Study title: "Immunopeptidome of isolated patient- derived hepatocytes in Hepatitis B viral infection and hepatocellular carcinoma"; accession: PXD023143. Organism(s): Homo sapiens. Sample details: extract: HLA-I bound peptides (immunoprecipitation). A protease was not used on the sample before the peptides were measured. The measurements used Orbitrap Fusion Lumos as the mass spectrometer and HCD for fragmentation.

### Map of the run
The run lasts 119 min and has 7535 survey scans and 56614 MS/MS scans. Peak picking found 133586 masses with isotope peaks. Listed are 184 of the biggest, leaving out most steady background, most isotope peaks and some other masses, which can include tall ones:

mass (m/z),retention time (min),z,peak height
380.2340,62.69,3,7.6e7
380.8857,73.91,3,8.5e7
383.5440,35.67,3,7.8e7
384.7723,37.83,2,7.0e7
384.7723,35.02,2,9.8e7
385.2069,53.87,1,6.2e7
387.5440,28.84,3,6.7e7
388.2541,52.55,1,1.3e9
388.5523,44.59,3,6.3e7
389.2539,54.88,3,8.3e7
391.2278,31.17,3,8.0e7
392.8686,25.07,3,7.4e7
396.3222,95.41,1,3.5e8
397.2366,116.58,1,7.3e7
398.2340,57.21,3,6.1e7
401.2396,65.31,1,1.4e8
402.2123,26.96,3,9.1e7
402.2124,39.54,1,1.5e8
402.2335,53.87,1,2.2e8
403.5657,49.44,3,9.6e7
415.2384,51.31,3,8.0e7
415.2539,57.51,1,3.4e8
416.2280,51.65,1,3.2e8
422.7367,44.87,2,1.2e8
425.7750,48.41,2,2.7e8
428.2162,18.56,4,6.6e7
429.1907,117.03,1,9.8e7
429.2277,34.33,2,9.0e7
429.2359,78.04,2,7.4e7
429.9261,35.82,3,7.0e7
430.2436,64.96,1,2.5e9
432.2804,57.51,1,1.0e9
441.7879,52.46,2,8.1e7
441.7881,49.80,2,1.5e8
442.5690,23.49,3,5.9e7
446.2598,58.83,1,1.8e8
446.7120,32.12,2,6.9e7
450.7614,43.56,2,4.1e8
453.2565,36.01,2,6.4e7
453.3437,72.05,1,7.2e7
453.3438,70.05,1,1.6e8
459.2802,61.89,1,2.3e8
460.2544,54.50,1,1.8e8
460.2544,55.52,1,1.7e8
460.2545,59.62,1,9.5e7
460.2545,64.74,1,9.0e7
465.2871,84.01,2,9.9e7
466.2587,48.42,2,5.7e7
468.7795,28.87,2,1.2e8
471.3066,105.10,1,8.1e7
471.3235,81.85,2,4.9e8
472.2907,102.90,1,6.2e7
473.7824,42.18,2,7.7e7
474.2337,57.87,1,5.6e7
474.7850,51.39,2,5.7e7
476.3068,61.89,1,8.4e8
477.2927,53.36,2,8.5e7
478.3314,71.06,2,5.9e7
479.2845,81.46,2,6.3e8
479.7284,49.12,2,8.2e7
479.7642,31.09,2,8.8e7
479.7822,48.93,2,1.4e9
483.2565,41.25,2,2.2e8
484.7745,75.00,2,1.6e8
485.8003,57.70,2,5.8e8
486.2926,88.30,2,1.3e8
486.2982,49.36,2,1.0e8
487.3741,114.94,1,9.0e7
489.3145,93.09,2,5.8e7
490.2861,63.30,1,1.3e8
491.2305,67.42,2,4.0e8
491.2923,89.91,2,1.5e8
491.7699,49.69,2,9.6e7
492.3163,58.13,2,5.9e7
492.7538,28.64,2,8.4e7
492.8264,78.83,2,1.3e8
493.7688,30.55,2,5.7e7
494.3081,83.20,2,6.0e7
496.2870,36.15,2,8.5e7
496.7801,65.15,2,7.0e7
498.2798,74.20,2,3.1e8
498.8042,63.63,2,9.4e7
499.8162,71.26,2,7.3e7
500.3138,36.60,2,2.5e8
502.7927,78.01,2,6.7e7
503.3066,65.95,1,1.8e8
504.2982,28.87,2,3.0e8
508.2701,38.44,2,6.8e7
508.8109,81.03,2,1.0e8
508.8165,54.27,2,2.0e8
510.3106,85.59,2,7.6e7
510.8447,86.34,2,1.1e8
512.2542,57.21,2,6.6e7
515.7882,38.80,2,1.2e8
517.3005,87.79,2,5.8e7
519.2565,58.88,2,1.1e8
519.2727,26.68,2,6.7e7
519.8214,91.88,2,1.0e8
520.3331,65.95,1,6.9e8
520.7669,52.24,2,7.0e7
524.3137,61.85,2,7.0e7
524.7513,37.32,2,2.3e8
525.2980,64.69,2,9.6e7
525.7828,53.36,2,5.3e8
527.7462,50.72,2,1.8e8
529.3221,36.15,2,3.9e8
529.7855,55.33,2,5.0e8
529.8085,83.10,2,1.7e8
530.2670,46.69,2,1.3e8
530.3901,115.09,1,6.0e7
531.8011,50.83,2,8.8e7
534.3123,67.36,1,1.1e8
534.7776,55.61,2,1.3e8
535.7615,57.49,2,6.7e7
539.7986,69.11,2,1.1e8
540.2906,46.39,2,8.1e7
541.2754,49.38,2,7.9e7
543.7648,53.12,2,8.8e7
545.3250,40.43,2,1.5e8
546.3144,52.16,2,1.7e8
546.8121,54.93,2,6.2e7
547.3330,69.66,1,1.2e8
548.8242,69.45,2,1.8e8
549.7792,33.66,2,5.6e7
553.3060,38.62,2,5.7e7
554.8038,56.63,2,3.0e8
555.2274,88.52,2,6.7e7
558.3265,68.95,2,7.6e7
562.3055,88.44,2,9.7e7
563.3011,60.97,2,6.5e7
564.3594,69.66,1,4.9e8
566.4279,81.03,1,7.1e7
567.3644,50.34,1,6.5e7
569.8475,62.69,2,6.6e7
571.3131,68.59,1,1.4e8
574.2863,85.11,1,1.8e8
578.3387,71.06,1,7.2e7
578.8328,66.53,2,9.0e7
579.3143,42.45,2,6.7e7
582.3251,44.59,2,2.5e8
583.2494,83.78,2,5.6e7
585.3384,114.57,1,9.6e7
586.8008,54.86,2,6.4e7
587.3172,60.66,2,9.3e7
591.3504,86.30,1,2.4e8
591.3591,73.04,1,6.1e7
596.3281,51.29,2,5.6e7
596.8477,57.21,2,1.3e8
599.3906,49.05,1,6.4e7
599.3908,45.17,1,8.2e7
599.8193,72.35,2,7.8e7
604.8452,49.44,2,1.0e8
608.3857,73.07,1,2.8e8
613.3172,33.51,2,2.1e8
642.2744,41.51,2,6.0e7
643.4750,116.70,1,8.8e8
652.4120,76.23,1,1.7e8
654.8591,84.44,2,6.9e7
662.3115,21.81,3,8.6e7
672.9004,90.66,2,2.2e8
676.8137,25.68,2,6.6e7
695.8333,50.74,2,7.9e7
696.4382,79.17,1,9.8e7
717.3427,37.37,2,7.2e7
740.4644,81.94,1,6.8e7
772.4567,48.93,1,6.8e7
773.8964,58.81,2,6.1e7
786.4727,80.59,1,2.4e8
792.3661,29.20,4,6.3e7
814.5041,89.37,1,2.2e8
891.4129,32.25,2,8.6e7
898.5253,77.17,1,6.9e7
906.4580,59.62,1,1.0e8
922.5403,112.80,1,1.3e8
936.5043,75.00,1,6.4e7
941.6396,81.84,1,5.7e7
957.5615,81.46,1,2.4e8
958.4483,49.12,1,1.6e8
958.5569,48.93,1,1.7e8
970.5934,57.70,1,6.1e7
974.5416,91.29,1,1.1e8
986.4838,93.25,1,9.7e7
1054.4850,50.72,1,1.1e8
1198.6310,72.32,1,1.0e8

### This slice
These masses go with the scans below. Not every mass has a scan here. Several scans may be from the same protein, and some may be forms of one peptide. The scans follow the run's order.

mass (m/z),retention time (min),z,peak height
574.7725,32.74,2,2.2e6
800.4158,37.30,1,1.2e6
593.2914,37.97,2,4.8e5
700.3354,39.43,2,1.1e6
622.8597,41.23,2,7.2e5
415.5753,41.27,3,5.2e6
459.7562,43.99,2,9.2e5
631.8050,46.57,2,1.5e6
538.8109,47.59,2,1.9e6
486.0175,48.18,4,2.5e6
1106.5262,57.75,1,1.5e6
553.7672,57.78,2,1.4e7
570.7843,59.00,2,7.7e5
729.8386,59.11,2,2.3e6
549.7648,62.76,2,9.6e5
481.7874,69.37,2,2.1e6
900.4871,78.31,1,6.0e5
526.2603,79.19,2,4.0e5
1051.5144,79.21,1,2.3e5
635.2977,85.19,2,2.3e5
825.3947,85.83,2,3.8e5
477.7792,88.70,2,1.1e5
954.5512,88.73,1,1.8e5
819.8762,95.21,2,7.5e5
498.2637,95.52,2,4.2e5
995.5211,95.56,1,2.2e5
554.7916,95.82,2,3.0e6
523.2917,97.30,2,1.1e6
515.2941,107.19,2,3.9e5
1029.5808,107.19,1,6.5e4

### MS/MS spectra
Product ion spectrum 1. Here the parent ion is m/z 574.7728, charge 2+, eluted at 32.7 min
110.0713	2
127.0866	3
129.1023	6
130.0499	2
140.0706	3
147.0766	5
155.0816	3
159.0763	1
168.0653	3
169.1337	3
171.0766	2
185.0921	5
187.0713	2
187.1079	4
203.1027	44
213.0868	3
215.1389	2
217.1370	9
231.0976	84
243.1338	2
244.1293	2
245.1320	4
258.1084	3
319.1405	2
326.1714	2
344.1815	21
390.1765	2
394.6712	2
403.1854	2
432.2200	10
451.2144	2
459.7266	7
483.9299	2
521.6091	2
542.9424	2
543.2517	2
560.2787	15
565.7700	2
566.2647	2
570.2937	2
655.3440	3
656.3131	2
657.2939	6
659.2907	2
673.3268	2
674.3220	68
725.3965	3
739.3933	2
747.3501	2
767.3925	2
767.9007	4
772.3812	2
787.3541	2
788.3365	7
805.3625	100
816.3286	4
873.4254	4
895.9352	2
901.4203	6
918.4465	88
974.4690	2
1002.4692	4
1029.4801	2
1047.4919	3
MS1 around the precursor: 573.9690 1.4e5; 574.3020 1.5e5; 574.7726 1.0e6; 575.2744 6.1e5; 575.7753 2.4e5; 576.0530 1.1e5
Sequence: TEIMNQREQ
Match probability: 99%
Protein: Hydroxymethylglutaryl-CoA synthase, mitochondrial (HMGCS2, P54868)
Peak annotations: {"y1": 147.0766, "y3": 432.2200, "y4": 560.2787, "y5": 674.3220, "y6": 805.3625, "y6^2": 403.1854, "y7": 918.4465, "y7^2": 459.7266, "y8": 1047.4919, "b2": 231.0976, "b3": 344.1815, "b7": 873.4254, "b8": 1002.4692, "y1-NH3": 130.0499, "y2-H2O": 258.1084, "y4-NH3": 543.2517, "y5-H2O": 656.3131, "y5-NH3": 657.2939, "y6-H2O": 787.3541, "y6-NH3": 788.3365, "y6-NH3^2": 394.6712, "y7-NH3": 901.4203, "y7-NH3^2": 451.2144, "y8-H2O": 1029.4801, "b2-H2O": 213.0868, "b3-H2O": 326.1714, "a2": 203.1027, "a8": 974.4690, "prec-H2O^2": 565.7700, "prec-NH3^2": 566.2647, "int. EI-CO": 215.1389, "int. IM-CO": 217.1370, "int. EI": 243.1338, "int. IM": 245.1320}

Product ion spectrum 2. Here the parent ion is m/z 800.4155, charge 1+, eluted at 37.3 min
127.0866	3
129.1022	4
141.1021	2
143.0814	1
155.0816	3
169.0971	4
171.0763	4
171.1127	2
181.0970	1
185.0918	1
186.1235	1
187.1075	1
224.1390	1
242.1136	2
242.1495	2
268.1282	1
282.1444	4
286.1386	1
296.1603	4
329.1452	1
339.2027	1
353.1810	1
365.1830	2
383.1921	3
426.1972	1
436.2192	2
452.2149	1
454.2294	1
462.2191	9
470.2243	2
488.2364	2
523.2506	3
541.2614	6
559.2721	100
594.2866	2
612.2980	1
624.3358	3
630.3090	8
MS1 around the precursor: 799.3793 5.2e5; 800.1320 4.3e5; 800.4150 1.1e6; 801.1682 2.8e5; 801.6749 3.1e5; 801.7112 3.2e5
Sequence: AVAPPSTSA
Match probability: 99%
Protein: E3 ubiquitin-protein ligase synoviolin (SYVN1, Q86TM6)
Peak annotations: {"y5": 462.2191, "y6": 559.2721, "y7": 630.3090, "b2": 171.1127, "b3": 242.1495, "b4": 339.2027, "b7": 624.3358, "y6-H2O": 541.2614, "y7-H2O": 612.2980, "int. AP-CO": 141.1021, "int. AP": 169.0971, "int. PS": 185.0918, "int. PST-H2O": 268.1282, "int. PPS": 282.1444, "int. PST": 286.1386, "int. APPS": 353.1810, "int. PPST": 383.1921, "int. PPSTS": 470.2243}

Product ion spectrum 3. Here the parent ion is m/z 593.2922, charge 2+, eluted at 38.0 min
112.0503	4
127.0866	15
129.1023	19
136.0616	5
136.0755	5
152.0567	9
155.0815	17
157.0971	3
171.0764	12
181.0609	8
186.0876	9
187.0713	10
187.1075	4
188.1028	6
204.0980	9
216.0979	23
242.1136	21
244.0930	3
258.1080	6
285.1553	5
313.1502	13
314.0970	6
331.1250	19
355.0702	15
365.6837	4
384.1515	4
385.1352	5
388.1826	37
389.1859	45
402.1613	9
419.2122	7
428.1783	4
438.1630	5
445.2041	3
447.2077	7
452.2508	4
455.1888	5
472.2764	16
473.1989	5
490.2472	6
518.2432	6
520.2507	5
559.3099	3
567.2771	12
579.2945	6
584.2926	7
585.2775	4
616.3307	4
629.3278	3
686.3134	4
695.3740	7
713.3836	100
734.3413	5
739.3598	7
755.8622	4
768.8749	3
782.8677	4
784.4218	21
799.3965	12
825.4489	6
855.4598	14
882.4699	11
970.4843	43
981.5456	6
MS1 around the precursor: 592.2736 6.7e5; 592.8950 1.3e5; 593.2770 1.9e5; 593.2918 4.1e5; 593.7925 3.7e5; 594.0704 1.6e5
Sequence: SQDAAPGSPLDK
Match probability: 99%
Protein: Hydroxymethylglutaryl-CoA synthase, mitochondrial (HMGCS2, P54868)
Peak annotations: {"y4": 472.2764, "y5": 559.3099, "y6": 616.3307, "y7": 713.3836, "y8": 784.4218, "y9": 855.4598, "y10": 970.4843, "b2": 216.0979, "b3": 331.1250, "b4": 402.1613, "b5": 473.1989, "y1-H2O": 129.1023, "y7-H2O": 695.3740, "b3-NH3": 314.0970, "b4-H2O": 384.1515, "b4-NH3": 385.1352, "b5-H2O": 455.1888, "a2": 188.1028, "a5": 445.2041, "int. PG-CO": 127.0866, "int. PG": 155.0815, "int. DA": 187.0713, "int. PGS": 242.1136, "int. QD": 244.0930, "int. DAA": 258.1080, "int. APGS": 313.1502, "int. PGSPL": 452.2508, "int. PGSPLD": 567.2771}

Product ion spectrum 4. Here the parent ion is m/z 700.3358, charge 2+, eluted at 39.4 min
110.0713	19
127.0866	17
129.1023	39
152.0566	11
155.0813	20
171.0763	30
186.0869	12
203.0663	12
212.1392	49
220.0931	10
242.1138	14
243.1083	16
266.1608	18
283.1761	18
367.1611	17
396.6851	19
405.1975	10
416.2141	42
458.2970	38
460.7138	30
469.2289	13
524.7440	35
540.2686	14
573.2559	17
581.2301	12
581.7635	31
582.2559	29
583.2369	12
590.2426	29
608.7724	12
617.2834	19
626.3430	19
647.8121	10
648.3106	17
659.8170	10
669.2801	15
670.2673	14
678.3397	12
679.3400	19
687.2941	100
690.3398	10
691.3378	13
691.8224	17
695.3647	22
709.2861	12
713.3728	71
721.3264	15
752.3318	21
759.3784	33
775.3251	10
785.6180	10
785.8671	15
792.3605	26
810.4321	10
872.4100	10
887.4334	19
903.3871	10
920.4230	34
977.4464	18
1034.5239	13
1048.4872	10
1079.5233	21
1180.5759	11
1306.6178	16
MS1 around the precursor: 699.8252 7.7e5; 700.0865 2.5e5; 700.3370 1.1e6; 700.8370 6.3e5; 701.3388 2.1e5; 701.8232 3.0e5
Sequence: HKVNFSPPGDTNS
Match probability: 99%
Protein: Hydroxymethylglutaryl-CoA synthase, mitochondrial (HMGCS2, P54868)
Peak annotations: {"y2": 220.0931, "y6": 590.2426, "y7": 687.2941, "b2": 266.1608, "b5": 626.3430, "b6": 713.3728, "b7": 810.4321, "b10": 1079.5233, "b10^2": 540.2686, "b11": 1180.5759, "b12^2": 647.8121, "y2-NH3": 203.0663, "y7-H2O": 669.2801, "y7-NH3": 670.2673, "y9-H2O": 903.3871, "b6-H2O": 695.3647, "prec-NH3^2": 691.8224, "int. PPGD": 367.1611, "int. PPGDTN": 582.2559, "imm(H)": 110.0713}

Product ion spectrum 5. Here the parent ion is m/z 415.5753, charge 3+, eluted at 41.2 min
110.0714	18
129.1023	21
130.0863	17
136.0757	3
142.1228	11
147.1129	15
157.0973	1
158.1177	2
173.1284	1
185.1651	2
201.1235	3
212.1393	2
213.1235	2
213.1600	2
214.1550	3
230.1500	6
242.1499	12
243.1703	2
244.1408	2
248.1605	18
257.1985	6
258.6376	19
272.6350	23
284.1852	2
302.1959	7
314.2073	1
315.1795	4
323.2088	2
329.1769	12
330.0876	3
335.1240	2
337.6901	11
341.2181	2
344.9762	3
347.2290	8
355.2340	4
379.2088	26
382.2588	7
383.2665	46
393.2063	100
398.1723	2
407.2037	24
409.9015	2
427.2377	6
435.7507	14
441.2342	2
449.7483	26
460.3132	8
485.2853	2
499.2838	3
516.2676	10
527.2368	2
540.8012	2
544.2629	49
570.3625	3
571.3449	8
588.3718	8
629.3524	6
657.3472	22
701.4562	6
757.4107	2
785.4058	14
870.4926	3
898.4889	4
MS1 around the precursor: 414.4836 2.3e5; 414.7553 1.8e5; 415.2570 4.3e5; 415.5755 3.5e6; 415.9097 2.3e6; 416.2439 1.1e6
Sequence: RSYHLQIVTK
Match probability: 99%
Protein: Indoleamine 2,3-dioxygenase 1 (IDO1, P14902)
Peak annotations: {"y1": 147.1129, "y2": 248.1605, "y3": 347.2290, "y4": 460.3132, "y5": 588.3718, "y6": 701.4562, "b2": 244.1408, "b3": 407.2037, "b4": 544.2629, "b4^2": 272.6350, "b5": 657.3472, "b5^2": 329.1769, "b6": 785.4058, "b6^2": 393.2063, "b7": 898.4889, "b7^2": 449.7483, "b8^2": 499.2838, "y1-H2O": 129.1023, "y1-NH3": 130.0863, "y2-H2O": 230.1500, "y5-H2O": 570.3625, "y5-NH3": 571.3449, "b4-NH3": 527.2368, "b7-NH3^2": 441.2342, "b9-H2O^2": 540.8012, "a3": 379.2088, "a4": 516.2676, "a5": 629.3524, "a6": 757.4107, "a7": 870.4926, "prec-NH3^3": 409.9015, "int. VT-CO": 173.1284, "int. IV-CO": 185.1651, "int. VT": 201.1235, "int. IV": 213.1600, "int. LQ-CO": 214.1550, "int. LQ": 242.1499, "int. IVT": 314.2073, "int. QIV": 341.2181, "int. LQI": 355.2340, "imm(H)": 110.0714, "imm(Y)": 136.0757}

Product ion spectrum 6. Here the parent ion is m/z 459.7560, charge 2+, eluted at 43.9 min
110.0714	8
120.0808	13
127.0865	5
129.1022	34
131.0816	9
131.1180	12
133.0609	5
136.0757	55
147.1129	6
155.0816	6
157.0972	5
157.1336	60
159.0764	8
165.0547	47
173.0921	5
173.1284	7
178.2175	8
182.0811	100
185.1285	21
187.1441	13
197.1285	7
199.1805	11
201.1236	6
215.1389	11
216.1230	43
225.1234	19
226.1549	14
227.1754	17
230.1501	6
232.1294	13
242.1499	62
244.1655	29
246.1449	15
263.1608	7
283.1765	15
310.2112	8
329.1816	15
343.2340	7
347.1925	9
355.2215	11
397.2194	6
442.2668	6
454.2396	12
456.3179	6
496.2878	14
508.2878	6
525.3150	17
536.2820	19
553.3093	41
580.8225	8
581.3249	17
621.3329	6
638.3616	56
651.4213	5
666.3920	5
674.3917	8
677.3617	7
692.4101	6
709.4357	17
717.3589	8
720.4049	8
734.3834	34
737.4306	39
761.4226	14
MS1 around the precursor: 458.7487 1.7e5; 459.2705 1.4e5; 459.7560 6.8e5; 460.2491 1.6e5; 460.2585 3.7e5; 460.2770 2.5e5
Sequence: ALGPKNGVY
Match probability: 98%
Protein: Thromboxane-A synthase (TBXAS1, P24557)
Peak annotations: {"y1": 182.0811, "y6": 677.3617, "y7": 734.3834, "b2": 185.1285, "b3": 242.1499, "b7": 638.3616, "b8": 737.4306, "y7-NH3": 717.3589, "b7-NH3": 621.3329, "b8-NH3": 720.4049, "a2": 157.1336, "a8": 709.4357, "int. GP-CO": 127.0865, "int. GV-CO": 129.1022, "int. GP": 155.0816, "int. GV": 157.0972, "int. PK": 226.1549, "int. GPK": 283.1765, "int. GPKN": 397.2194, "int. PKNGV": 496.2878, "imm(Y)": 136.0757}
Probable co-eluting peptide: GTSSMIVPK [z=2] - y1 147.1129, b2 159.0764, y2 244.1655, y3 343.2340, y4 456.3179, y6 674.3917, y7 761.4226

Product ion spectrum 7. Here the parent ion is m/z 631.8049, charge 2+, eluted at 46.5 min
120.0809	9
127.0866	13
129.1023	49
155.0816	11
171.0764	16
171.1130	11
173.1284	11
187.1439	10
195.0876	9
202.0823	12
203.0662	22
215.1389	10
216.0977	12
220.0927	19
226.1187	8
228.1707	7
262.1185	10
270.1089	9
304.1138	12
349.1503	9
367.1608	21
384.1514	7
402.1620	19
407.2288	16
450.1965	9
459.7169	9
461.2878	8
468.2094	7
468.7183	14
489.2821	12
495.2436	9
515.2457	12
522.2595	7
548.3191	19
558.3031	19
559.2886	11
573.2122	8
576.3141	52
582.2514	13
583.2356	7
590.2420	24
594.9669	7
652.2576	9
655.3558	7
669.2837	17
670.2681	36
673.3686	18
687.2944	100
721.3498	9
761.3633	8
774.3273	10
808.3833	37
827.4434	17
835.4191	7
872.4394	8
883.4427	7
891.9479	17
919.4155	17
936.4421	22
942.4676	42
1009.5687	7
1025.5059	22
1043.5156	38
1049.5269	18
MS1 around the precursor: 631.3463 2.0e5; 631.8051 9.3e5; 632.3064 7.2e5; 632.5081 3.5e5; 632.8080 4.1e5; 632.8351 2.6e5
Against scan 4, this peptide measures about 137.06 Da lighter. Shared peaks include that scan's y2, y6 and y7. Moved by the same mass: that scan's b5 to 489.2821 (b4 here), b6 to 576.3141 (b5 here), b7 to 673.3686 (b6 here), b10 to 942.4676 (b9 here), b11 to 1043.5156 (b10 here).
Sequence: KVNFSPPGDTNS
Match probability: 99%
Protein: Hydroxymethylglutaryl-CoA synthase, mitochondrial (HMGCS2, P54868)
Peak annotations: {"y2": 220.0927, "y6": 590.2420, "y7": 687.2944, "y8": 774.3273, "b2": 228.1707, "b4": 489.2821, "b5": 576.3141, "b6": 673.3686, "b8": 827.4434, "b9": 942.4676, "b10": 1043.5156, "b10^2": 522.2595, "y2-H2O": 202.0823, "y2-NH3": 203.0662, "y3-NH3": 304.1138, "y6-NH3": 573.2122, "y7-H2O": 669.2837, "y7-NH3": 670.2681, "b5-H2O": 558.3031, "b5-NH3": 559.2886, "b6-H2O": 655.3558, "b10-H2O": 1025.5059, "a4": 461.2878, "a5": 548.3191, "int. PG-CO": 127.0866, "int. PG": 155.0816, "int. TN": 216.0977, "int. NF": 262.1185, "int. PGD": 270.1089, "int. NFS": 349.1503, "int. PPGD": 367.1608, "int. PPGDT": 468.2094, "int. PPGDTN": 582.2514, "imm(F)": 120.0809}

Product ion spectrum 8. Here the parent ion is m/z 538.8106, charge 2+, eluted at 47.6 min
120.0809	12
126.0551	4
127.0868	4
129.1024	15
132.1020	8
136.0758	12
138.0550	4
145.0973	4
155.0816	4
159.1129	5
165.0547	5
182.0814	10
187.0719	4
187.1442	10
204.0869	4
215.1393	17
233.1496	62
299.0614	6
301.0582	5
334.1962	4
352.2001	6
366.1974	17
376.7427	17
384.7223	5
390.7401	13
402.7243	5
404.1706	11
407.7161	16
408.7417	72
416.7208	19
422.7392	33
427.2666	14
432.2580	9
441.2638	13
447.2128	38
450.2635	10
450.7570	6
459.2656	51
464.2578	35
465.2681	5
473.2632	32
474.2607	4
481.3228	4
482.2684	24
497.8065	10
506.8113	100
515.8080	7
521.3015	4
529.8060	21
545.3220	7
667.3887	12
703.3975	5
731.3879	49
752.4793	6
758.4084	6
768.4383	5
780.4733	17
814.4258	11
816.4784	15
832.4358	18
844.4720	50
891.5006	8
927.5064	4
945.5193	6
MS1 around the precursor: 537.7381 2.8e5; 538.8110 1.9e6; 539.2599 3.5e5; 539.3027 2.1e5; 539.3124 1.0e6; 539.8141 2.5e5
Sequence: RLM[Oxidation]KGEITL
Match probability: 99%
Protein: Bifunctional epoxide hydrolase 2 (EPHX2, P34913)
Peak annotations: {"y1": 132.1020, "y2": 233.1496, "b4": 545.3220, "b6": 731.3879, "b6^2": 366.1974, "b7": 844.4720, "b7^2": 422.7392, "b8": 945.5193, "b8^2": 473.2632, "y2-H2O": 215.1393, "b4-CH4SO": 481.3228, "b6-CH4SO": 667.3887, "b7-CH4SO": 780.4733, "b8-H2O": 927.5064, "b8-H2O^2": 464.2578, "a6": 703.3975, "a7": 816.4784, "prec-CH4SO^2": 506.8113, "prec-H2O^2": 529.8060}

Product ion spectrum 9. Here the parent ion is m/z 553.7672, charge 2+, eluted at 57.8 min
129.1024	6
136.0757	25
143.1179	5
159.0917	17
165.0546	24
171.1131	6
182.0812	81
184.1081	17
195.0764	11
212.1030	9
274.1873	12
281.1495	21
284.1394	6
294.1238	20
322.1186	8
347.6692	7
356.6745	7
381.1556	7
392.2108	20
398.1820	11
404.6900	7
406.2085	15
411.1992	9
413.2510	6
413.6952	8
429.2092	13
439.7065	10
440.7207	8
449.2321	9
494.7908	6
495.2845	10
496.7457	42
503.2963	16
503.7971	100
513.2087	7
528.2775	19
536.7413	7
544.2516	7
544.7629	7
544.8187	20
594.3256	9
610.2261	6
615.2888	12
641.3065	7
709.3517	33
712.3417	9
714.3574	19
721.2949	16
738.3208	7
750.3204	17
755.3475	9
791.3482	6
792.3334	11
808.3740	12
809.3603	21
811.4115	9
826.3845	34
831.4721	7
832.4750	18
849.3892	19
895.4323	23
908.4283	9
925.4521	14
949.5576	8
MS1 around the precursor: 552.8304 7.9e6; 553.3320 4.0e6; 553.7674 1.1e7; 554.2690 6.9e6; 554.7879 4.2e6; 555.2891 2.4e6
Sequence: NPWDNKAVY
Match probability: 99%
Protein: E3 ubiquitin-protein ligase synoviolin (SYVN1, Q86TM6)
Peak annotations: {"y1": 182.0812, "y2": 281.1495, "y5": 594.3256, "y6": 709.3517, "y7": 895.4323, "y8^2": 496.7457, "b2": 212.1030, "b3": 398.1820, "b4": 513.2087, "b6": 755.3475, "b7": 826.3845, "b7^2": 413.6952, "b8": 925.4521, "y7-NH3^2": 439.7065, "b2-NH3": 195.0764, "b3-NH3": 381.1556, "b5-NH3": 610.2261, "b6-NH3": 738.3208, "b7-H2O": 808.3740, "b7-NH3": 809.3603, "b7-H2O^2": 404.6900, "b8-NH3": 908.4283, "a2": 184.1081, "prec-H2O^2": 544.7629, "int. AV-CO": 143.1179, "int. AV": 171.1131, "int. PW": 284.1394, "int. NKAV": 413.2510, "int. DNKA": 429.2092, "int. WDNK": 544.2516, "int. PWDNK": 641.3065, "int. PWDNKA": 712.3417, "imm(Y)": 136.0757, "imm(W)": 159.0917}

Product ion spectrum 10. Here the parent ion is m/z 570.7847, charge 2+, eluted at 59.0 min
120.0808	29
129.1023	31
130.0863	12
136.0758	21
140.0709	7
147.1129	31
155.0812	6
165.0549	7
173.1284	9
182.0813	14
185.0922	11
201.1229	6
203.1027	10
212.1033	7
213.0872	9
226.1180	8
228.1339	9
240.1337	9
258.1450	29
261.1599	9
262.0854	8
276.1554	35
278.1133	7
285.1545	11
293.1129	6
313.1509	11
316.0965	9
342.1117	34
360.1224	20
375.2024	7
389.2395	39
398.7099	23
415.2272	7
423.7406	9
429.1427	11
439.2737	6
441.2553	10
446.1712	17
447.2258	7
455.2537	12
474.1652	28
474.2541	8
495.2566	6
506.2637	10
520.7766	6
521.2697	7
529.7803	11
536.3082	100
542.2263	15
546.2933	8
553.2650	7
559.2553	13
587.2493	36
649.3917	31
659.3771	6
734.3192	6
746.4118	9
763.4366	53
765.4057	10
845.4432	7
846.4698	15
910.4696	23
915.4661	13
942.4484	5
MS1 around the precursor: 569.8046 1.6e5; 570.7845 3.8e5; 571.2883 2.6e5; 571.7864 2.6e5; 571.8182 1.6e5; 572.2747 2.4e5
Sequence: ETM[Oxidation]NIFLEK
Match probability: 99%
Protein: TATA-binding protein-associated factor 172 (BTAF1, O14981)
Peak annotations: {"y1": 147.1129, "y2": 276.1554, "y3": 389.2395, "y4": 536.3082, "y5": 649.3917, "y6": 763.4366, "y7": 910.4696, "y8^2": 506.2637, "y1-H2O": 129.1023, "y1-NH3": 130.0863, "y2-H2O": 258.1450, "y6-NH3": 746.4118, "y7-CH4SO": 846.4698, "y7-NH3^2": 447.2258, "b2-H2O": 213.0872, "b3-H2O": 360.1224, "b4-H2O": 474.1652, "b5-H2O": 587.2493, "b6-H2O": 734.3192, "a2": 203.1027, "int. NI": 228.1339, "int. IF": 261.1599, "int. M[Oxidation]N": 262.0854, "int. NIF": 375.2024, "imm(F)": 120.0808}

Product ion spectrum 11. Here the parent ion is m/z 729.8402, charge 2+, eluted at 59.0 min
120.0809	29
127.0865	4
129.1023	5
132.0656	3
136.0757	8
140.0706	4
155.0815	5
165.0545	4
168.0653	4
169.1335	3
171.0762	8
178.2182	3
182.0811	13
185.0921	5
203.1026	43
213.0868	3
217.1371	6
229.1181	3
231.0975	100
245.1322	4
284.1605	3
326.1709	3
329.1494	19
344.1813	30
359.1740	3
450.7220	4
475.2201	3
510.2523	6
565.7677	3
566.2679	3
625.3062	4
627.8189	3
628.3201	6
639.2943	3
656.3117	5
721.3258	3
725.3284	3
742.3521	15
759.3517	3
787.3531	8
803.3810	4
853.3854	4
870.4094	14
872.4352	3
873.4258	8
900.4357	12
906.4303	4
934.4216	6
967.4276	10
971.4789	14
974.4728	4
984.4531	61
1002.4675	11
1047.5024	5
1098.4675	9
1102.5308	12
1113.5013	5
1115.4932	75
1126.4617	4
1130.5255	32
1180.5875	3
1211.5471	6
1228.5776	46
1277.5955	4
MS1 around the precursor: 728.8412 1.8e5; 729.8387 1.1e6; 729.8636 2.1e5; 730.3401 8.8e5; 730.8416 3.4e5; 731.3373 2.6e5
Against scan 1, the neutral mass is about 310.13 Da heavier. The peaks in common include that scan's b2, b3, b7 and b8. Shifted by that mass: scan 1's y3 to 742.3521 (y5 here), y4 to 870.4094 (y6 here), y5 to 984.4531 (y7 here), y6 to 1115.4932 (y8 here), y7 to 1228.5776 (y9 here).
Sequence: TEIMNQREQFY
Match probability: 99%
Protein: Hydroxymethylglutaryl-CoA synthase, mitochondrial (HMGCS2, P54868)
Peak annotations: {"y1": 182.0811, "y2": 329.1494, "y5": 742.3521, "y6": 870.4094, "y7": 984.4531, "y8": 1115.4932, "y9": 1228.5776, "b2": 231.0975, "b3": 344.1813, "b4": 475.2201, "b7": 873.4258, "b8": 1002.4675, "b9": 1130.5255, "b9^2": 565.7677, "b10": 1277.5955, "b10^2": 639.2943, "y5-NH3": 725.3284, "y6-NH3": 853.3854, "y7-NH3": 967.4276, "y8-NH3": 1098.4675, "y9-NH3": 1211.5471, "b2-H2O": 213.0868, "b3-H2O": 326.1709, "b9-NH3": 1113.5013, "a2": 203.1026, "a8": 974.4728, "a9": 1102.5308, "prec-NH3^2": 721.3258, "int. IM-CO": 217.1371, "int. IM": 245.1322, "int. IMN": 359.1740, "imm(F)": 120.0809, "imm(Y)": 136.0757, "b9^2 13C": 566.2679}

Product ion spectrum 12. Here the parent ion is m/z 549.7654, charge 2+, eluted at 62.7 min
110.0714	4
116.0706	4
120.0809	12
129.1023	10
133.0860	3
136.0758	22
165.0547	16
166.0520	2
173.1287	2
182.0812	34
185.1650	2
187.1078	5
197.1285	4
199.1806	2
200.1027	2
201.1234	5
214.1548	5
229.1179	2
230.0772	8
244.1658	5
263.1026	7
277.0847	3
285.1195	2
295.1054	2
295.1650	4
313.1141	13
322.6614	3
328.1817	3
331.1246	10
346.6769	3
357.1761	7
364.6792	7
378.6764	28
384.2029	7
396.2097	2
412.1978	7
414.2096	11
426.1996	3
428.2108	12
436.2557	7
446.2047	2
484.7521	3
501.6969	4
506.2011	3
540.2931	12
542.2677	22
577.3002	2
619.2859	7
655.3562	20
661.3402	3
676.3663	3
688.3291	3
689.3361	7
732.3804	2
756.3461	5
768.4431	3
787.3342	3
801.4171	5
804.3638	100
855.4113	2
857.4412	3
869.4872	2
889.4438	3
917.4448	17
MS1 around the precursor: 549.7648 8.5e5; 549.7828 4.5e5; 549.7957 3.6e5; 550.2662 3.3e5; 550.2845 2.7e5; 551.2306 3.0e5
Sequence: RAADQFDIY
Match probability: 95%
Protein: UPF0461 protein C5orf24 (C5orf24, Q7Z6I8)
Peak annotations: {"y1": 182.0812, "y2": 295.1650, "b4": 414.2096, "b5": 542.2677, "b6": 689.3361, "b7": 804.3638, "b8": 917.4448, "b7-NH3": 787.3342, "a6": 661.3402, "int. DI-CO": 201.1234, "int. DI": 229.1179, "int. FD": 263.1026, "imm(F)": 120.0809, "imm(Y)": 136.0758}

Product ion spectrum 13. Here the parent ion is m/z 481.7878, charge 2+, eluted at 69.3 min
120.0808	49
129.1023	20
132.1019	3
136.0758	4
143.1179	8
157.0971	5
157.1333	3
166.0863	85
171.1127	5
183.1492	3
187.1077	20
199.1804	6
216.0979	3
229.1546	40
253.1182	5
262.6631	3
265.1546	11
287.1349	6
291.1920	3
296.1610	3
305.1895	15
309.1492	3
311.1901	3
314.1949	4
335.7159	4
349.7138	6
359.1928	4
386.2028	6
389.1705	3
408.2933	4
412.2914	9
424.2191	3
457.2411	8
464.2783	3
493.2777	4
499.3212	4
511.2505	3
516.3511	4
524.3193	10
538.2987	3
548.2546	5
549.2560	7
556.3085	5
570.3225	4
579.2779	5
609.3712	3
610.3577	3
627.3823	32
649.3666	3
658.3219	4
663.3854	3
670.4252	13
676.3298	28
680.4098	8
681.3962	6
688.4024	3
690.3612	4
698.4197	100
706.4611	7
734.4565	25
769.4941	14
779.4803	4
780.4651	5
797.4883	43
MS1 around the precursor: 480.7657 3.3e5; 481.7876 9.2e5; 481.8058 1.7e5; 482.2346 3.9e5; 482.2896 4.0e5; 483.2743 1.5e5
Sequence: KLGLSQAVF
Match probability: 99%
Protein: Bifunctional epoxide hydrolase 2 (EPHX2, P34913)
Peak annotations: {"y1": 166.0863, "y2": 265.1546, "b4": 412.2914, "b5": 499.3212, "b6": 627.3823, "b6^2": 314.1949, "b7": 698.4197, "b7^2": 349.7138, "b8": 797.4883, "b6-H2O": 609.3712, "b6-NH3": 610.3577, "b6-H2O^2": 305.1895, "b7-H2O": 680.4098, "b7-NH3": 681.3962, "b8-H2O": 779.4803, "b8-NH3": 780.4651, "a7": 670.4252, "a8": 769.4941, "int. LG-CO": 143.1179, "int. LG": 171.1127, "int. SQ": 216.0979, "int. SQA": 287.1349, "int. GLSQ": 386.2028, "imm(F)": 120.0808}

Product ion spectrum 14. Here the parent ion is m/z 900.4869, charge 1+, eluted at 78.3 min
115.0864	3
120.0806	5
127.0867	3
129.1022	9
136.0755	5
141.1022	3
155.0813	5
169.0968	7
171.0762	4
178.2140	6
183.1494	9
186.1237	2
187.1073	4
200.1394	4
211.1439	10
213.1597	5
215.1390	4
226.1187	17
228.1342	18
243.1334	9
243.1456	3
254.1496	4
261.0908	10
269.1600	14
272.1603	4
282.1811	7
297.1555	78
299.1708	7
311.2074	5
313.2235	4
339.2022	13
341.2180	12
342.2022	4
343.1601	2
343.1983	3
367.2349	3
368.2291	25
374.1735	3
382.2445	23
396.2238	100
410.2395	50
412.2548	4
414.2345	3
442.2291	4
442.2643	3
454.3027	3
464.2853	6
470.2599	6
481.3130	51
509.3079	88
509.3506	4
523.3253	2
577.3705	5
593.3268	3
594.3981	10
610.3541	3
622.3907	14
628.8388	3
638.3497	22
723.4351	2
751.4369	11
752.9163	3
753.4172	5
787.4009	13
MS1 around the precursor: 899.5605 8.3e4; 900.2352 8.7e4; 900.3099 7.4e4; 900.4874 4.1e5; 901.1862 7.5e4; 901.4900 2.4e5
Sequence: IPAGAVLEM
Match probability: 99%
Protein: Thromboxane-A synthase (TBXAS1, P24557)
Peak annotations: {"y8": 787.4009, "b2": 211.1439, "b3": 282.1811, "b4": 339.2022, "b5": 410.2395, "b6": 509.3079, "b7": 622.3907, "b8": 751.4369, "y2-H2O": 261.0908, "y3-H2O": 374.1735, "a2": 183.1494, "a4": 311.2074, "a5": 382.2445, "a6": 481.3130, "a7": 594.3981, "a8": 723.4351, "int. PAG": 226.1187, "int. GAV": 228.1342, "int. PAGA": 297.1555, "int. AGAV": 299.1708, "int. GAVL": 341.2180, "int. VLE": 342.2022, "int. PAGAV": 396.2238}

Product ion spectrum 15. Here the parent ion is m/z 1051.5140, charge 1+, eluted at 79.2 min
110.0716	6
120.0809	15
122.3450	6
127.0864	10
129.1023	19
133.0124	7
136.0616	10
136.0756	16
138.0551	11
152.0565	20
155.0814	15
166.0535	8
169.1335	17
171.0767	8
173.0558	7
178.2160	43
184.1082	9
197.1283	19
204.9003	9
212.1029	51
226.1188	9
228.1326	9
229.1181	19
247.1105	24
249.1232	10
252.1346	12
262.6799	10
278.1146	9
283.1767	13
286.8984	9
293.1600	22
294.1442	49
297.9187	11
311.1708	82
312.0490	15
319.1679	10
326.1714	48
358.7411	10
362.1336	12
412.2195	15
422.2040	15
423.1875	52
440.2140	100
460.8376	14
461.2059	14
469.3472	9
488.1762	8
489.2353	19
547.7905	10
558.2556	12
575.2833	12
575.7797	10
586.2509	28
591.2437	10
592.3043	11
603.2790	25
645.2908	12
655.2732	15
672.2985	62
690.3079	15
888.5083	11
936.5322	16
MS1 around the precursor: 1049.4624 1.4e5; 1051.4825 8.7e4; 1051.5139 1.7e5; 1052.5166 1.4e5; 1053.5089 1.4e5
Sequence: NPVEYSIVM
Match probability: 99%
Protein: Sphingomyelin phosphodiesterase 4 (SMPD4, Q9NXE4)
Peak annotations: {"y2": 249.1232, "b2": 212.1029, "b3": 311.1708, "b4": 440.2140, "b5": 603.2790, "b6": 690.3079, "b4-H2O": 422.2040, "b4-NH3": 423.1875, "b5-NH3": 586.2509, "b6-H2O": 672.2985, "a2": 184.1082, "a3": 283.1767, "a4": 412.2195, "a5": 575.2833, "int. PV-CO": 169.1335, "int. PV": 197.1283, "int. VE": 229.1181, "int. PVE": 326.1714, "int. PVEY": 489.2353, "imm(Y)": 136.0756}

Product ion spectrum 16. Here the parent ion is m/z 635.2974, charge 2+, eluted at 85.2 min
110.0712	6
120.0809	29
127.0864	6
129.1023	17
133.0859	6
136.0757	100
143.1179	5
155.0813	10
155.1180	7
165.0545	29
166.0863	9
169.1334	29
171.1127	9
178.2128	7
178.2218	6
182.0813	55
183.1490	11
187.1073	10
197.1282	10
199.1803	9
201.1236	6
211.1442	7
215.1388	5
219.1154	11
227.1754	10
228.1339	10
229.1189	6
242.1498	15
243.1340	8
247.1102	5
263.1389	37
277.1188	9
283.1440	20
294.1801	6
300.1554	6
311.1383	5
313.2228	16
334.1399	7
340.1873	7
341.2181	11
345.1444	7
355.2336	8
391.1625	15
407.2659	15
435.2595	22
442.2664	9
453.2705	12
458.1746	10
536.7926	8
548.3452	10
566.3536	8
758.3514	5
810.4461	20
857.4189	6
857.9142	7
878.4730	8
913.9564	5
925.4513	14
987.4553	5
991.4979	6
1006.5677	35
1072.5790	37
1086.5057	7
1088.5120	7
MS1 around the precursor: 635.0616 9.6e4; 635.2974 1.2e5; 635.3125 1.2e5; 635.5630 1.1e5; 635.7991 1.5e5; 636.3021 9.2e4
Sequence: EPLLIDEDYY
Match probability: 99%
Protein: Splicing factor 3B subunit 1 (SF3B1, O75533)
Peak annotations: {"y1": 182.0813, "y2": 345.1444, "b3": 340.1873, "b4": 453.2705, "b5": 566.3536, "b8": 925.4513, "b9": 1088.5120, "b4-H2O": 435.2595, "b5-H2O": 548.3452, "imm(Y)": 136.0757}

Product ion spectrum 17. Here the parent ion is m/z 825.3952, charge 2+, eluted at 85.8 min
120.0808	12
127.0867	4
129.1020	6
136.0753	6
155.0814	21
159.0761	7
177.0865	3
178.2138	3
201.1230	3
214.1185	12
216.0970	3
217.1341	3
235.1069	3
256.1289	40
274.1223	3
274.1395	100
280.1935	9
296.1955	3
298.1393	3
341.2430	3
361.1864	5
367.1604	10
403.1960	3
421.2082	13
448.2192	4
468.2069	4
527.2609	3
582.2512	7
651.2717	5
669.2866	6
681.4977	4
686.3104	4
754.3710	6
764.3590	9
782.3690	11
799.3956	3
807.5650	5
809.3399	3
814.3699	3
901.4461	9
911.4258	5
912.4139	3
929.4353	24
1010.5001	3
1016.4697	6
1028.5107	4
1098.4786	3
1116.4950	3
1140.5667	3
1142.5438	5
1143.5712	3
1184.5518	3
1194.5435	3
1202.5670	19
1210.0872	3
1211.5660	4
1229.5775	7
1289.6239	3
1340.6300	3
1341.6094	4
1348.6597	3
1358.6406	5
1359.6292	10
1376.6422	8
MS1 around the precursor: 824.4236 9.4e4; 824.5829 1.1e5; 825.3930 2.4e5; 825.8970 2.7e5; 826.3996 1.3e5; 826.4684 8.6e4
Sequence: VNFSPPGDTNSLFPGT
Match probability: 99%
Protein: Hydroxymethylglutaryl-CoA synthase, mitochondrial (HMGCS2, P54868)
Peak annotations: {"y2": 177.0865, "y3": 274.1395, "y4": 421.2082, "y12": 1202.5670, "b2": 214.1185, "b3": 361.1864, "b4": 448.2192, "b8": 814.3699, "b11": 1116.4950, "b12": 1229.5775, "b13": 1376.6422, "y2-H2O": 159.0761, "y3-H2O": 256.1289, "y4-H2O": 403.1960, "y12-H2O": 1184.5518, "b5-H2O": 527.2609, "b11-H2O": 1098.4786, "b12-H2O": 1211.5660, "b13-H2O": 1358.6406, "b13-NH3": 1359.6292, "a13": 1348.6597, "int. PG-CO": 127.0867, "int. PG": 155.0814, "int. SL": 201.1230, "int. TN": 216.0970, "int. FS": 235.1069, "int. PPGD": 367.1604, "int. PPGDT": 468.2069, "int. PPGDTN": 582.2512, "imm(F)": 120.0808}

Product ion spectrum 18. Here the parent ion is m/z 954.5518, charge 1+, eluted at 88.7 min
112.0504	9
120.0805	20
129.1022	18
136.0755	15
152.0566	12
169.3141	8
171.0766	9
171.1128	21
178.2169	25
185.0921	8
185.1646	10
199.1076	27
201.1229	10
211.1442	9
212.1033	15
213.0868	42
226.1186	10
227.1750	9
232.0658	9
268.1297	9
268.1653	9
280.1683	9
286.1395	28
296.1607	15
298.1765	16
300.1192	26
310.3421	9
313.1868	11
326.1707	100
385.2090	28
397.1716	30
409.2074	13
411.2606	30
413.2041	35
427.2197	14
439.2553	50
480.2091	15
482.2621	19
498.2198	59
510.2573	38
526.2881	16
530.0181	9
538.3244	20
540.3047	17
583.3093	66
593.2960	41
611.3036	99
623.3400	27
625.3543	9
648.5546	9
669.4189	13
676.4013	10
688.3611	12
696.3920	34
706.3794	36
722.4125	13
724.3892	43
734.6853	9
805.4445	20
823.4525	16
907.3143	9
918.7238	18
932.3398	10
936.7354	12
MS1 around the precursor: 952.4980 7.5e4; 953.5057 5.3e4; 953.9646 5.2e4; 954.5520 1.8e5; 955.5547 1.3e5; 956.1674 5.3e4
Sequence: TPSPDIIVL
Match probability: 99%
Protein: Transcriptional repressor p66-beta (GATAD2B, Q8WXI9)
Peak annotations: {"y6": 669.4189, "b2": 199.1076, "b3": 286.1395, "b5": 498.2198, "b6": 611.3036, "b7": 724.3892, "b8": 823.4525, "b5-H2O": 480.2091, "b6-H2O": 593.2960, "b7-H2O": 706.3794, "b8-H2O": 805.4445, "a2": 171.1128, "a6": 583.3093, "a7": 696.3920, "int. SPD": 300.1192, "int. PDI": 326.1707, "int. PSPD": 397.1716, "int. SPDI": 413.2041, "int. PDII": 439.2553, "int. PSPDI": 510.2573, "int. PDIIV": 538.3244, "int. PSPDII": 623.3400}

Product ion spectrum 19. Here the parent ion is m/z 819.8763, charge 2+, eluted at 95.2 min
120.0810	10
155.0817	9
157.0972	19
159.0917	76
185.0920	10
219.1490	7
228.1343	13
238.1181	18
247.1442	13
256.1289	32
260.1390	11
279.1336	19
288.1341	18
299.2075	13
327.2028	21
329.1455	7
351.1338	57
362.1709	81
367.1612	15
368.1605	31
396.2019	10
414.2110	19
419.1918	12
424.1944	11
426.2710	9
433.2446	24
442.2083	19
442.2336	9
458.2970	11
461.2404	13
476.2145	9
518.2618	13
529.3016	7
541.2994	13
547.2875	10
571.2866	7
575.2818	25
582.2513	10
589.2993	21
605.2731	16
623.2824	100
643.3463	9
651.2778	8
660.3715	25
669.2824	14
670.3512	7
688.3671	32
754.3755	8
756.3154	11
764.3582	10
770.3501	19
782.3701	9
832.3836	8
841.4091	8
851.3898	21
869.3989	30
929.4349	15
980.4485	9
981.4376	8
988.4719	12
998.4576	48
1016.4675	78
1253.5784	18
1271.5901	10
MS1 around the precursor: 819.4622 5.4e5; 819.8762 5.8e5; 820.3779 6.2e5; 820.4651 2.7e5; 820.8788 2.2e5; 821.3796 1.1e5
Sequence: SPPGDTNSLFPGTWY
Match probability: 90%
Protein: Hydroxymethylglutaryl-CoA synthase, mitochondrial (HMGCS2, P54868)
Peak annotations: {"y2": 368.1605, "y5": 623.2824, "y6": 770.3501, "b2": 185.0920, "b7": 669.2824, "b8": 756.3154, "b9": 869.3989, "b10": 1016.4675, "b13": 1271.5901, "y5-H2O": 605.2731, "b7-H2O": 651.2778, "b9-H2O": 851.3898, "b10-H2O": 998.4576, "b13-H2O": 1253.5784, "a2": 157.0972, "a9": 841.4091, "a10": 988.4719, "int. PG": 155.0817, "int. PGT-H2O": 238.1181, "int. PGT": 256.1289, "int. TW-CO": 260.1390, "int. TW": 288.1341, "int. PPGD": 367.1612, "int. PGTW": 442.2083, "int. PPGDTN": 582.2513, "imm(F)": 120.0810, "imm(W)": 159.0917}

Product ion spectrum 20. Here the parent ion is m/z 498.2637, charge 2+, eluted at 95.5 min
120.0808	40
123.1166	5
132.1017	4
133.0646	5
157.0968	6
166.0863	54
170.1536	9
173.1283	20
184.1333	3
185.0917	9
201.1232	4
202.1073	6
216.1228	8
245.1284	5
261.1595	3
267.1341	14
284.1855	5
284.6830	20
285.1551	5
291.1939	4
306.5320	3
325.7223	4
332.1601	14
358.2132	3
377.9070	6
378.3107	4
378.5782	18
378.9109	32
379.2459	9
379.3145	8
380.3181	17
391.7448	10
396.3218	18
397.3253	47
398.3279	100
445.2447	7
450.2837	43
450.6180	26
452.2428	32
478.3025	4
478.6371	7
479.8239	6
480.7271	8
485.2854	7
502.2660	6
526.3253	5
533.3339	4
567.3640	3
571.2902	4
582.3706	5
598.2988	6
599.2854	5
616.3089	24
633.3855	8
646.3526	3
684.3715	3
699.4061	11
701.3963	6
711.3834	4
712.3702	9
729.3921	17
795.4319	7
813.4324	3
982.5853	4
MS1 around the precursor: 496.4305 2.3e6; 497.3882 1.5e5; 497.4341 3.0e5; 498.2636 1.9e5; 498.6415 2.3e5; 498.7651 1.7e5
Sequence: SPFIGNLTF
Match probability: 98%
Protein: Thromboxane-A synthase (TBXAS1, P24557)
Peak annotations: {"y1": 166.0863, "y2": 267.1341, "b2": 185.0917, "b3": 332.1601, "b4": 445.2447, "b5": 502.2660, "b6": 616.3089, "b7": 729.3921, "y6-H2O": 646.3526, "b6-H2O": 598.2988, "b6-NH3": 599.2854, "b7-H2O": 711.3834, "b7-NH3": 712.3702, "a2": 157.0968, "a7": 701.3963, "int. IGN": 285.1551, "int. PFI": 358.2132, "imm(F)": 120.0808}

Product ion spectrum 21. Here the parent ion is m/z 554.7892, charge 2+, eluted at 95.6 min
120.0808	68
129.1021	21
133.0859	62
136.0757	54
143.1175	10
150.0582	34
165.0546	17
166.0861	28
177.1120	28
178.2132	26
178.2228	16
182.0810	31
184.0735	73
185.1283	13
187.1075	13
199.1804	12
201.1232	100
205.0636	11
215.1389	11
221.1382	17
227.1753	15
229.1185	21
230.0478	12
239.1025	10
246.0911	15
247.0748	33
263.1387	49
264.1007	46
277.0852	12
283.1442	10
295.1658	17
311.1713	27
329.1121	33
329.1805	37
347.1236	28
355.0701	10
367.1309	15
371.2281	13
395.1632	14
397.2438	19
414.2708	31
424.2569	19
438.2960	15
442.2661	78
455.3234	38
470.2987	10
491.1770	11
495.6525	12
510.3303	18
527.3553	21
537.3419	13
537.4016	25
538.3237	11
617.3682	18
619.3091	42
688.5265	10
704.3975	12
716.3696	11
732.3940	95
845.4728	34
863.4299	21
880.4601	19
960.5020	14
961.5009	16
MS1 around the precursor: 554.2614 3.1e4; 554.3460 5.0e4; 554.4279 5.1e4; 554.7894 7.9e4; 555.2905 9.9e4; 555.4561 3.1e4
Sequence: DLFKDIINM
Match probability: 99%
Protein: Glycogen phosphorylase, liver form (PYGL, P06737)
Peak annotations: {"y1": 150.0582, "y2": 264.1007, "y7": 880.4601, "b2": 229.1185, "b5": 619.3091, "b6": 732.3940, "b7": 845.4728, "y2-H2O": 246.0911, "y2-NH3": 247.0748, "y6-NH3": 716.3696, "y7-NH3": 863.4299, "a2": 201.1232, "a6": 704.3975, "int. KDII": 470.2987, "imm(F)": 120.0808}

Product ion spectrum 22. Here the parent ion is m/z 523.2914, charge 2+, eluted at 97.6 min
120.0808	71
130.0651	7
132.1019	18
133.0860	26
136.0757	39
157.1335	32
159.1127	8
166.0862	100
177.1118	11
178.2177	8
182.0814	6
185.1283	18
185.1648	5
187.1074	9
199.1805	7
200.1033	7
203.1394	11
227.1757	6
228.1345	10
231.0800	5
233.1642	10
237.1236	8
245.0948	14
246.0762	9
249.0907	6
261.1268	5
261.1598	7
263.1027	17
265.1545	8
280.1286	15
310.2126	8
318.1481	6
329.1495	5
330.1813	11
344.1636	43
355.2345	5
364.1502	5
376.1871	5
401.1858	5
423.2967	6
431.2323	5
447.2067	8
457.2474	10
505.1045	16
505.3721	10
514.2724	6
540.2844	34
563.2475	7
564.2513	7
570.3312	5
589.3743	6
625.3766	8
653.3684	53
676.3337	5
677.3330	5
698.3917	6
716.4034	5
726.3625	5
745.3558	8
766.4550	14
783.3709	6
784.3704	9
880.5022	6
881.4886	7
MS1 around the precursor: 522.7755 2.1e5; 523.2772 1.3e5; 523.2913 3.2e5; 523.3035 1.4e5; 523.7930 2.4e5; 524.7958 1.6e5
Sequence: M[Oxidation]PVPVILNF
Match probability: 99%
Protein: WD repeat-containing protein 91 (WDR91, A4D1P6)
Peak annotations: {"y1": 166.0862, "y2": 280.1286, "b2": 245.0948, "b3": 344.1636, "b5": 540.2844, "b6": 653.3684, "b7": 766.4550, "b8": 880.5022, "y2-NH3": 263.1027, "y3-NH3": 376.1871, "b6-CH4SO": 589.3743, "a6": 625.3766, "int. IL-CO": 199.1805, "int. IL": 227.1757, "int. LN": 228.1345, "int. PVI": 310.2126, "int. PVIL": 423.2967, "imm(F)": 120.0808}

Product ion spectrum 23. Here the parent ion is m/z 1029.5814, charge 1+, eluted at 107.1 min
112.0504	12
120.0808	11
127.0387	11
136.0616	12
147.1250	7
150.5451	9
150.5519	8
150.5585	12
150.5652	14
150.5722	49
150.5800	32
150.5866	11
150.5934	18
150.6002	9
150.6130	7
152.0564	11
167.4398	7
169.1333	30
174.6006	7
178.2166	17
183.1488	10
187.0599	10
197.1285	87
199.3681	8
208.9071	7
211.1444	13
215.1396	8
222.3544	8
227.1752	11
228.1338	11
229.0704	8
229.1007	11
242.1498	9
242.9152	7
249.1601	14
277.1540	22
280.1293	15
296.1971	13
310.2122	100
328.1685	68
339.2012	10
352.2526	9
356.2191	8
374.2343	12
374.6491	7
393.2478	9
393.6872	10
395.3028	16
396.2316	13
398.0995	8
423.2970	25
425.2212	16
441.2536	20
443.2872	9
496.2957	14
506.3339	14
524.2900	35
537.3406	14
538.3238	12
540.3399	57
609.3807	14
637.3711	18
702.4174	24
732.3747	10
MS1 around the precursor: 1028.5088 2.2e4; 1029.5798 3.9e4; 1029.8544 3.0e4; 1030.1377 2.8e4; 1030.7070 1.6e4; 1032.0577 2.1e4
Relative to scan 22, this peptide measures about 15.99 Da lighter. Recurring here: that scan's y2. Moved by the same mass: scan 22's b2 to 229.1007, b3 to 328.1685, b5 to 524.2900, b6 to 637.3711.
Sequence: MPVPVILNF
Match probability: 99%
Protein: WD repeat-containing protein 91 (WDR91, A4D1P6)
Peak annotations: {"y2": 280.1293, "y6": 702.4174, "b2": 229.1007, "b3": 328.1685, "b4": 425.2212, "b5": 524.2900, "b6": 637.3711, "a5": 496.2957, "a6": 609.3807, "imm(F)": 120.0808}

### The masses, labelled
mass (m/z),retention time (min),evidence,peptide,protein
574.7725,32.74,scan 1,TEIMNQREQ,HMGCS2
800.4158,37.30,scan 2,AVAPPSTSA,SYVN1
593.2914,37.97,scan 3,SQDAAPGSPLDK,HMGCS2
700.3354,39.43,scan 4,HKVNFSPPGDTNS,HMGCS2
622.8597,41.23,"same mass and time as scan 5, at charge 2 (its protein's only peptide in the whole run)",RSYHLQIVTK,IDO1 (rests on one peptide)
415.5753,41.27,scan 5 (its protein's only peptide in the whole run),RSYHLQIVTK,IDO1 (rests on one peptide)
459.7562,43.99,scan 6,ALGPKNGVY,TBXAS1
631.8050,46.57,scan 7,KVNFSPPGDTNS,HMGCS2
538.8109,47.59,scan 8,RLM[Oxidation]KGEITL,EPHX2
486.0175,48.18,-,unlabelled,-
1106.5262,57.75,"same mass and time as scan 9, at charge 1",NPWDNKAVY,SYVN1
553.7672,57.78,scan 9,NPWDNKAVY,SYVN1
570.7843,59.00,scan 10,ETM[Oxidation]NIFLEK,BTAF1
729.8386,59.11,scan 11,TEIMNQREQFY,HMGCS2
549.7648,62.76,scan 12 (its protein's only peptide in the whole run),RAADQFDIY,C5orf24 (rests on one peptide)
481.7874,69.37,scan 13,KLGLSQAVF,EPHX2
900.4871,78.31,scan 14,IPAGAVLEM,TBXAS1
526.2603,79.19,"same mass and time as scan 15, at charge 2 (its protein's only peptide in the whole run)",NPVEYSIVM,SMPD4 (rests on one peptide)
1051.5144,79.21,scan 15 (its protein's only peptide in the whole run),NPVEYSIVM,SMPD4 (rests on one peptide)
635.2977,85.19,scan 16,EPLLIDEDYY,SF3B1
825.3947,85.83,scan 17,VNFSPPGDTNSLFPGT,HMGCS2
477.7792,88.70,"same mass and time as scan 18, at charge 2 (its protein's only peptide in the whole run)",TPSPDIIVL,GATAD2B (rests on one peptide)
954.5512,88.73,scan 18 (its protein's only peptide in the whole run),TPSPDIIVL,GATAD2B (rests on one peptide)
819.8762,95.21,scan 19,SPPGDTNSLFPGTWY,HMGCS2
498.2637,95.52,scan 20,SPFIGNLTF,TBXAS1
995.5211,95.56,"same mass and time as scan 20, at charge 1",SPFIGNLTF,TBXAS1
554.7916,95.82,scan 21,DLFKDIINM,PYGL
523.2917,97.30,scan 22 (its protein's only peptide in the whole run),M[Oxidation]PVPVILNF,WDR91 (rests on one peptide)
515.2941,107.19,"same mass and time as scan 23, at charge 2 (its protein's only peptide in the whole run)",MPVPVILNF,WDR91 (rests on one peptide)
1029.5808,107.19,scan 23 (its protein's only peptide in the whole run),MPVPVILNF,WDR91 (rests on one peptide)

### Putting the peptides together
- Scans 1, 3, 4, 7, 11, 17 and 19: 7 peptides of Hydroxymethylglutaryl-CoA synthase, mitochondrial (HMGCS2, P54868). These scans cover residues 426-437 and 461-491 of its 508 residues.
- Scans 2 and 9: 2 peptides of E3 ubiquitin-protein ligase synoviolin (SYVN1, Q86TM6). These scans cover residues 203-211 and 403-411 of its 617 residues.
- Scans 6, 14 and 20: 3 peptides of Thromboxane-A synthase (TBXAS1, P24557). These scans cover residues 50-58, 425-433 and 519-527 of its 533 residues.
- Scans 8 and 13: 2 peptides of Bifunctional epoxide hydrolase 2 (EPHX2, P34913). These scans cover residues 52-60 and 323-331 of its 555 residues.